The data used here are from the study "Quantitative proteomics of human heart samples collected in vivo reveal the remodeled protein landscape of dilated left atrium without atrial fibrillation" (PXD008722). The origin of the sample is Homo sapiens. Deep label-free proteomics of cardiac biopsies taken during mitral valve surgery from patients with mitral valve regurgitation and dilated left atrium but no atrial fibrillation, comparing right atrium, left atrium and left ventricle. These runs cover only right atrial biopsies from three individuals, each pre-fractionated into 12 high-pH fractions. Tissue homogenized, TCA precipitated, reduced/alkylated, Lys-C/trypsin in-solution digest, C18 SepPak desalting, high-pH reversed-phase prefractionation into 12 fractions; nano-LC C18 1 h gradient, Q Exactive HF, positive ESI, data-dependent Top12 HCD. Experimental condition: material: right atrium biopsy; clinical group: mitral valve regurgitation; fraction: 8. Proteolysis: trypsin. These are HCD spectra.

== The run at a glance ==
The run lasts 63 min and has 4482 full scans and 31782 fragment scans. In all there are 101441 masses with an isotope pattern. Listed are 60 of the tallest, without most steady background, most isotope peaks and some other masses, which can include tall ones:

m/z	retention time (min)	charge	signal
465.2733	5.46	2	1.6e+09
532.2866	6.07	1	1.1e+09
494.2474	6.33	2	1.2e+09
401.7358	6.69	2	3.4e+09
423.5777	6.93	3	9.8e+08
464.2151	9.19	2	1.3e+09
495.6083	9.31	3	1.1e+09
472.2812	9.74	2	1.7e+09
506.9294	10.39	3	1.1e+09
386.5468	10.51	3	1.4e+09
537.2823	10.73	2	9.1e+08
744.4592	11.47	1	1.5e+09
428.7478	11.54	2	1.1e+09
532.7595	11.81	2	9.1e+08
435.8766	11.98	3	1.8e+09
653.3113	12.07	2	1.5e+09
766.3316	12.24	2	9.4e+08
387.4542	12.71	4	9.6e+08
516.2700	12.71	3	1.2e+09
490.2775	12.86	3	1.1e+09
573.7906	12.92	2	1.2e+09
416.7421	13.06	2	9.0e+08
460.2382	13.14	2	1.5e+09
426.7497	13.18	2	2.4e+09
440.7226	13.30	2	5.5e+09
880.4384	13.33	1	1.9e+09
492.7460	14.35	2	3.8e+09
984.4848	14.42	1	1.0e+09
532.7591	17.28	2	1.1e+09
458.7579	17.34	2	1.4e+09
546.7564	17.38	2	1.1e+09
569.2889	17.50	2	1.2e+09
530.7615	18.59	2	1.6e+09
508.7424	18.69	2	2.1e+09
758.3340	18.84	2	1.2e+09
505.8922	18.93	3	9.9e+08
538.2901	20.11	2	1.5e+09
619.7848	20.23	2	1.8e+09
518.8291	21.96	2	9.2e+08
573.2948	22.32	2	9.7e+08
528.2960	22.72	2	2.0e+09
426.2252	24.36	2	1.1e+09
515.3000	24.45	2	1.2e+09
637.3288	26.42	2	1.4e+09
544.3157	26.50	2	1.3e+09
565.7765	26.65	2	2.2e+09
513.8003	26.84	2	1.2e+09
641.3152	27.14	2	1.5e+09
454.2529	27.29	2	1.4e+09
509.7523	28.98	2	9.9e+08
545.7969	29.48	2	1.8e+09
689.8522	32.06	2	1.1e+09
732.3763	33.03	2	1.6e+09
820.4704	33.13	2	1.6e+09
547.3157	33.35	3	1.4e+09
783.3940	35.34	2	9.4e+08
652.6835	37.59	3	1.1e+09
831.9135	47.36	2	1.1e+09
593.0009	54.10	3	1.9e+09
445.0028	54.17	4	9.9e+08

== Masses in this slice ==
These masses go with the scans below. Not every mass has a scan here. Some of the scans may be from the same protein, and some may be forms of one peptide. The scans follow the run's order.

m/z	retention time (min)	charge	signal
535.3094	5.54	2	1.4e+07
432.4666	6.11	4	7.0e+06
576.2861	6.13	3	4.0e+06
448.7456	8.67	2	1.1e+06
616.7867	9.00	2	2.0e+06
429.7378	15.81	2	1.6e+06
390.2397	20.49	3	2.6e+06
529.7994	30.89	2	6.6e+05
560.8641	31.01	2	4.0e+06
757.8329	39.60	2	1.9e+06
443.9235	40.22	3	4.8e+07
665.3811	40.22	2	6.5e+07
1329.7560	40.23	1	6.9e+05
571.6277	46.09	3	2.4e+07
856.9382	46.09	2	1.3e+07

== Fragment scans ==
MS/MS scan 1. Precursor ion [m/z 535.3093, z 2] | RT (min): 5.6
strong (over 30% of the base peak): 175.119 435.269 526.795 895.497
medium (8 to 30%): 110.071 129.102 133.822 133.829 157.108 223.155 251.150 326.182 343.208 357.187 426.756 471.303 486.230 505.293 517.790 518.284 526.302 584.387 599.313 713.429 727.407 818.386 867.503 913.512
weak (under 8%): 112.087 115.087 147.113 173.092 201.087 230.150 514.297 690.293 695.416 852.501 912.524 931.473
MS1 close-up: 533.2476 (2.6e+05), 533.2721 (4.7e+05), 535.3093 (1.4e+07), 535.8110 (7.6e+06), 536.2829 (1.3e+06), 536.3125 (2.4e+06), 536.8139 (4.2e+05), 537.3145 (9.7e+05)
Assignment: AERELKPAR
Confidence in the match: 99%
Explained peaks: 112.087 Imm-R-NH3, 157.108 y1-H2O, 173.092 a2, 175.119 y1, 201.087 b2, 326.182 y3-NH3, 343.208 y3, 357.187 b3, 426.756 y7-NH3 2+, 435.269 y7 2+, 471.303 y4, 486.230 b4, 526.302 precursor-H2O 2+, 526.795 precursor-NH3 2+, 584.387 y5, 599.313 b5, 695.416 y6-H2O, 713.429 y6, 727.407 b6, 852.501 y7-NH3, 867.503 a8, 895.497 b8

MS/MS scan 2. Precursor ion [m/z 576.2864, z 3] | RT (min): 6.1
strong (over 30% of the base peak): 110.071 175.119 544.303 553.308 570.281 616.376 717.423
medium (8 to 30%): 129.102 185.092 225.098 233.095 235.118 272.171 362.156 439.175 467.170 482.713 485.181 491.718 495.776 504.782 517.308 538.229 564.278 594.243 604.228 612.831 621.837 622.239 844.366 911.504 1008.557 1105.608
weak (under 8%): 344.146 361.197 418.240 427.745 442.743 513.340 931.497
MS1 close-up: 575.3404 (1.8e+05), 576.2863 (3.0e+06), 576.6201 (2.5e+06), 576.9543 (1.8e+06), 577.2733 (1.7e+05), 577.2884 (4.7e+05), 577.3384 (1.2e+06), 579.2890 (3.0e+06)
Assignment: EMSHHPPGHTVVKDR
Confidence in the match: 99%
Explained peaks: 110.071 Imm-H, 175.119 y1, 225.098 SH internal, 233.095 a2, 235.118 HP internal, 344.146 SHH-H2O internal, 362.156 SHH internal, 418.240 y3, 427.745 y7 2+, 467.170 b4-H2O, 485.181 b4, 495.776 y9-H2O 2+, 504.782 y9 2+, 517.308 y4, 544.303 y10-H2O 2+, 553.308 y10 2+, 570.281 precursor-H2O 3+, 594.243 a5, 604.228 b5-H2O, 612.831 y11-H2O 2+, 616.376 y5, 621.837 y11 2+, 622.239 b5, 717.423 y6, 911.504 y8, 1008.557 y9, 1105.608 y10

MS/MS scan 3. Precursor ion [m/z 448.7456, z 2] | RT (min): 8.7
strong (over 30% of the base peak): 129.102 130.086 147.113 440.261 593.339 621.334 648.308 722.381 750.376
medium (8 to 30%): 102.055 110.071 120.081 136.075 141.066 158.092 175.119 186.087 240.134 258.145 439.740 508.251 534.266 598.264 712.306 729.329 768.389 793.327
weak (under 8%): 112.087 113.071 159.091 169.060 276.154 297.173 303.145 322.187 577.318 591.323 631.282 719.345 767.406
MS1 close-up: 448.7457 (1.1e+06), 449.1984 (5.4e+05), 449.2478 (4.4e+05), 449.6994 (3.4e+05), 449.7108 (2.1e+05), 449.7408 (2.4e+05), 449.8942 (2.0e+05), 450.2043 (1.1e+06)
Assignment: YRTSLEK
Confidence in the match: 70%
Close rivals: other, probability 30%
Explained peaks: 102.055 Imm-E, 112.087 Imm-R-NH3, 129.102 y1-H2O, 130.086 y1-NH3, 136.075 Imm-Y, 147.113 y1, 258.145 y2-H2O, 276.154 y2, 303.145 b2-NH3, 439.740 precursor-H2O 2+, 508.251 b4, 577.318 y5, 593.339 a5, 621.334 b5, 722.381 a6, 750.376 b6

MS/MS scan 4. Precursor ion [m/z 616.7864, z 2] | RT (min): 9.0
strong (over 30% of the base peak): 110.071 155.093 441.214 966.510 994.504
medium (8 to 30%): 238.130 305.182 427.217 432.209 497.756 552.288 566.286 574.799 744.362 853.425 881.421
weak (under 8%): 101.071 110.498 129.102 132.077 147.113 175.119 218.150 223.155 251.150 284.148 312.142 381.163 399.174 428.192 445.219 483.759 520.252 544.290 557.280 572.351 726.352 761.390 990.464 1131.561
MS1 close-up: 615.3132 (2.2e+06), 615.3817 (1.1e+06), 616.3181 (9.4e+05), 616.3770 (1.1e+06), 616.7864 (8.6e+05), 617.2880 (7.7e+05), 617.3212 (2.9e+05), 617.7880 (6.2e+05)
Assignment: NQDNLQGW[+15.9949]NK
Confidence in the match: 35%
Close rivals: other, probability 65%
Explained peaks: 101.071 Imm-Q, 129.102 y1-H2O, 147.113 y1, 445.219 y3-H2O, 520.252 y4, 744.362 y6-NH3, 761.390 y6, 990.464 y8

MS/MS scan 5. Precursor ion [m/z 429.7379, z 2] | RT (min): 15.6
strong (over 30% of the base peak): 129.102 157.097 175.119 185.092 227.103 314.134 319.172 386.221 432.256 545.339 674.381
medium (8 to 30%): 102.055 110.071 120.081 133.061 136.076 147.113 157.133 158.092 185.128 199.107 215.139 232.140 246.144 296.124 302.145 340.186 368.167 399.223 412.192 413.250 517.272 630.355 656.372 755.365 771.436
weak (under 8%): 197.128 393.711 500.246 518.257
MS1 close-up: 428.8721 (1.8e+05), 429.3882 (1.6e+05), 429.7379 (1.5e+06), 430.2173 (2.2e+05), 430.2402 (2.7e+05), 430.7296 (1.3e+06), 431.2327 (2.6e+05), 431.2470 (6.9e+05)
Assignment: SPEIISGR
Confidence in the match: 99%
Explained peaks: 102.055 Imm-E, 157.097 a2, 158.092 y1-NH3, 175.119 y1, 185.092 b2, 199.107 PE-CO internal, 227.103 PE internal, 232.140 y2, 296.124 b3-H2O, 302.145 y3-NH3, 314.134 b3, 319.172 y3, 340.186 PEI internal, 386.221 y7 2+, 432.256 y4, 545.339 y5, 656.372 y6-H2O, 674.381 y6, 771.436 y7

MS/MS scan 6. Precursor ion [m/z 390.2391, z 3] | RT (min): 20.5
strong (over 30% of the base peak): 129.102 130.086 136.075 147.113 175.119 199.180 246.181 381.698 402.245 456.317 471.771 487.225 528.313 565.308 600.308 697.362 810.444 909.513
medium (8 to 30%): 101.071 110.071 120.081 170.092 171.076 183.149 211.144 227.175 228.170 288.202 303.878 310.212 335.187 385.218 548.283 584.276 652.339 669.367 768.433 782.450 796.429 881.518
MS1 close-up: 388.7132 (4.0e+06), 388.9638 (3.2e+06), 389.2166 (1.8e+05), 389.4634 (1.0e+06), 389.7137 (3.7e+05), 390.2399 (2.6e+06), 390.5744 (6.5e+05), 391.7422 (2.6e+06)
Assignment: ILNTRDPIVK
Confidence in the match: 99%
Explained peaks: 129.102 y1-H2O, 130.086 y1-NH3, 147.113 y1, 199.180 a2, 227.175 b2, 228.170 y2-H2O, 246.181 y2, 310.212 PIV internal, 456.317 y4, 471.771 y8 2+, 487.225 NTRD internal, 528.313 y9 2+, 782.450 a7, 810.444 b7

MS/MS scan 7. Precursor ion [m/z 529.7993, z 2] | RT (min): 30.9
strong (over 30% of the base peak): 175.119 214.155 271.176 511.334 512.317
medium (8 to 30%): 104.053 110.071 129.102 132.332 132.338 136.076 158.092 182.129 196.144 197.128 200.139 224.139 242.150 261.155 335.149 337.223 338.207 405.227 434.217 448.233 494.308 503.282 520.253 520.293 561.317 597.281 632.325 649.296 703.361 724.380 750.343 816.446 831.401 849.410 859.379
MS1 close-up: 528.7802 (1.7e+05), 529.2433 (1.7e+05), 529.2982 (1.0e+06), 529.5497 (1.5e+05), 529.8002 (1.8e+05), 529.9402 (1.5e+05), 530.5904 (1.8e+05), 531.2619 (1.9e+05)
Assignment: no confident match

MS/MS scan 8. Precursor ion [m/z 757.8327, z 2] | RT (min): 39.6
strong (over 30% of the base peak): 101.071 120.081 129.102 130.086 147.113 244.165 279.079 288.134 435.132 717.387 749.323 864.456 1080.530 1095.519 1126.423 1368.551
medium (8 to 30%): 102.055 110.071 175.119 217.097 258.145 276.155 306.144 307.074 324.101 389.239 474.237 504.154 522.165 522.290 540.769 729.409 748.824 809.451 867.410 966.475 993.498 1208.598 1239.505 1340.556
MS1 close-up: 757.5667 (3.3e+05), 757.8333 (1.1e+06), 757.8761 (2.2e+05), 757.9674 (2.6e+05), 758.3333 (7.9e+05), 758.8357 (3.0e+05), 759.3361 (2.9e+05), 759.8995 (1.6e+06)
Assignment: C[+39.9949]YQSEFGRDLEK
Confidence in the match: 75%
Close rivals: other, probability 25%
Explained peaks: 101.071 Imm-Q, 102.055 Imm-E, 120.081 Imm-F, 129.102 y1-H2O, 130.086 y1-NH3, 147.113 y1, 258.145 y2-H2O, 276.155 y2, 279.079 a2, 307.074 b2, 389.239 y3, 435.132 b3, 504.154 b4-H2O, 522.165 b4, 540.769 y9 2+, 717.387 y6, 748.824 precursor-H2O 2+, 749.323 precursor-NH3 2+, 864.456 y7, 993.498 y8, 1080.530 y9, 1126.423 b9, 1208.598 y10, 1239.505 b10, 1340.556 a11, 1368.551 b11

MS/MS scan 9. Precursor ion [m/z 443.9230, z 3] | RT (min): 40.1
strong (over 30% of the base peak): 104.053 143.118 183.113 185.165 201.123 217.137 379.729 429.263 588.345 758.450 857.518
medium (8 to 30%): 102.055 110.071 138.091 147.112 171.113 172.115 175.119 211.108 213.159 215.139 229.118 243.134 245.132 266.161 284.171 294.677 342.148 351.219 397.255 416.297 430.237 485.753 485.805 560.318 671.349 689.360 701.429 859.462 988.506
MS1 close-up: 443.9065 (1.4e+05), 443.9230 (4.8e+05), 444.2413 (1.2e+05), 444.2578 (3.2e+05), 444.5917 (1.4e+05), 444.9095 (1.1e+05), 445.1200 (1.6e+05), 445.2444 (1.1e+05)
Assignment: EVMLVGIGDKIR
Confidence in the match: 99%
Explained peaks: 102.055 a1, 104.053 Imm-M, 143.118 GI-CO internal, 171.113 GI internal, 175.119 y1, 185.165 LV-CO internal, 201.123 a2, 211.108 b2-H2O, 213.159 LV internal, 217.137 ML-CO internal, 229.118 b2, 245.132 ML internal, 294.677 y5 2+, 342.148 b3-H2O, 351.219 y6 2+, 379.729 y7 2+, 416.297 y3, 429.263 y8 2+, 485.805 y9 2+, 588.345 y5, 701.429 y6, 758.450 y7, 857.518 y8

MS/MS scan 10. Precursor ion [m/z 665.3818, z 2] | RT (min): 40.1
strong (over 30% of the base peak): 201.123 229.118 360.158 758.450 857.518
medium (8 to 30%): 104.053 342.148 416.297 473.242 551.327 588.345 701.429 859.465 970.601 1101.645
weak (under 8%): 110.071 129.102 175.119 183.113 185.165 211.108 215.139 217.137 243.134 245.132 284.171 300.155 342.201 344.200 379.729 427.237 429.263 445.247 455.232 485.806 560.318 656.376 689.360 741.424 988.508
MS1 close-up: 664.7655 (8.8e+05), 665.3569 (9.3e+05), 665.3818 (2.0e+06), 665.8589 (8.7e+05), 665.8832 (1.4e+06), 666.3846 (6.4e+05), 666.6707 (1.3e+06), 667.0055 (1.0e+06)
Same neutral mass as scan 9, at another charge and at about the same time. Recurring here: that scan's y3, y5, y6, y7, y7 2+, y8, y8 2+ and y9 2+.
Assignment: EVMLVGIGDKIR
Confidence in the match: 99%
Explained peaks: 104.053 Imm-M, 175.119 y1, 201.123 a2, 211.108 b2-H2O, 217.137 ML-CO internal, 229.118 b2, 245.132 ML internal, 342.148 b3-H2O, 344.200 VML internal, 360.158 b3, 379.729 y7 2+, 416.297 y3, 429.263 y8 2+, 445.247 a4, 455.232 b4-H2O, 473.242 b4, 485.806 y9 2+, 551.327 y10 2+, 588.345 y5, 656.376 precursor-H2O 2+, 701.429 y6, 741.424 y7-NH3, 758.450 y7, 857.518 y8, 970.601 y9, 1101.645 y10

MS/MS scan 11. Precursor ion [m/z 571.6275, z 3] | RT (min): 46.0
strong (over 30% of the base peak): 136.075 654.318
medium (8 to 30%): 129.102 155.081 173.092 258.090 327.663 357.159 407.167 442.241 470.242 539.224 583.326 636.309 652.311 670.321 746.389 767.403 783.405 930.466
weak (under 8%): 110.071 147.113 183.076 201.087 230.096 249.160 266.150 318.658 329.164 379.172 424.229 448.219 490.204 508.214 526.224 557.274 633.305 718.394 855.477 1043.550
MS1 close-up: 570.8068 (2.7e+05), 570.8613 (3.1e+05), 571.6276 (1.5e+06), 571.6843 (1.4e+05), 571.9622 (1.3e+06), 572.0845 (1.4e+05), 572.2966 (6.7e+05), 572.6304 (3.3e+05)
Assignment: EAPC[+57.0215]VLIYIPDGHTK
Confidence in the match: 99%
Explained peaks: 110.071 Imm-H, 129.102 y1-H2O, 136.075 Imm-Y, 147.113 y1, 173.092 a2, 183.076 b2-H2O, 201.087 b2, 230.096 PC[+57.0215]-CO internal, 258.090 PC[+57.0215] internal, 318.658 y6-H2O 2+, 327.663 y6 2+, 357.159 PC[+57.0215]V internal, 407.167 PDGH internal, 424.229 y4-H2O, 442.241 y4, 470.242 PC[+57.0215]VL internal, 508.214 PDGHT internal, 539.224 b5-H2O, 583.326 PC[+57.0215]VLI internal, 636.309 y6-H2O, 652.311 b6-H2O, 654.318 y6, 670.321 b6, 746.389 PC[+57.0215]VLIY internal, 767.403 y7, 783.405 b7, 930.466 y8, 1043.550 y9

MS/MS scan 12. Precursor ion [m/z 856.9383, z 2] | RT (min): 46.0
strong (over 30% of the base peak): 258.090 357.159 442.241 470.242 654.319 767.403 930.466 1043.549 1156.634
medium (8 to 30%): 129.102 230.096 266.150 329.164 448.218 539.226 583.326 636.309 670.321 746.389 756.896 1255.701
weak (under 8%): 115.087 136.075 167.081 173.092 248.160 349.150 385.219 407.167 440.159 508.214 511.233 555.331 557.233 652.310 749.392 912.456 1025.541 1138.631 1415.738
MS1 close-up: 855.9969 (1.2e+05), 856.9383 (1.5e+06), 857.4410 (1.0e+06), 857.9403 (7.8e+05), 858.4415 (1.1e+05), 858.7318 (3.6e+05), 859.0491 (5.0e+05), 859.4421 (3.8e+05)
The same neutral mass as scan 11, at another charge and at about the same time. The peaks in common include that scan's b6, y4, y6, y7, y8 and y9.
Assignment: EAPC[+57.0215]VLIYIPDGHTK
Confidence in the match: 99%
Explained peaks: 129.102 y1-H2O, 136.075 Imm-Y, 173.092 a2, 230.096 PC[+57.0215]-CO internal, 248.160 y2, 258.090 PC[+57.0215] internal, 357.159 PC[+57.0215]V internal, 385.219 y3, 407.167 PDGH internal, 440.159 b4-H2O, 442.241 y4, 470.242 PC[+57.0215]VL internal, 508.214 PDGHT internal, 539.226 b5-H2O, 557.233 b5, 583.326 PC[+57.0215]VLI internal, 636.309 y6-H2O, 652.310 b6-H2O, 654.319 y6, 670.321 b6, 746.389 PC[+57.0215]VLIY internal, 749.392 y7-H2O, 756.896 y13 2+, 767.403 y7, 912.456 y8-H2O, 930.466 y8, 1025.541 y9-H2O, 1043.549 y9, 1138.631 y10-H2O, 1156.634 y10, 1255.701 y11, 1415.738 y12

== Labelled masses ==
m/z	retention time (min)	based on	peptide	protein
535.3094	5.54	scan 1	AERELKPAR	ATP5F1C
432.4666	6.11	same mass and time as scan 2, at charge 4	EMSHHPPGHTVVKDR	HRC
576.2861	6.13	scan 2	EMSHHPPGHTVVKDR	HRC
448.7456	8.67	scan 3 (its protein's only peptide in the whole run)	YRTSLEK (uncertain)	TRIO, if the peptide is right (rests on one peptide)
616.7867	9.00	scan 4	NQDNLQGW[+15.9949]NK (only a guess)	CMPK1, if the peptide is right
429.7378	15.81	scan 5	SPEIISGR	MPC1 (or a close relative)
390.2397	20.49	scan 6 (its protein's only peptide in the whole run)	ILNTRDPIVK	ARMCX3 (rests on one peptide)
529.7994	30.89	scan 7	no label	-
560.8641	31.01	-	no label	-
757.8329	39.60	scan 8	C[+39.9949]YQSEFGRDLEK (uncertain)	ANXA7, if the peptide is right
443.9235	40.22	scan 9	EVMLVGIGDKIR	ATP5F1C
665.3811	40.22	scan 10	EVMLVGIGDKIR	ATP5F1C
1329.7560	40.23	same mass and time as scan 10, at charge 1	EVMLVGIGDKIR	ATP5F1C
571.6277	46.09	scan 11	EAPC[+57.0215]VLIYIPDGHTK	EPRS1
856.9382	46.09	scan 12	EAPC[+57.0215]VLIYIPDGHTK	EPRS1

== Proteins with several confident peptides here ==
- Scans 1, 9 and 10: 2 peptides of ATP synthase F(1) complex subunit gamma, mitochondrial (ATP5F1C, P36542). These scans cover residues 59-67 and 127-138 of its 298 residues.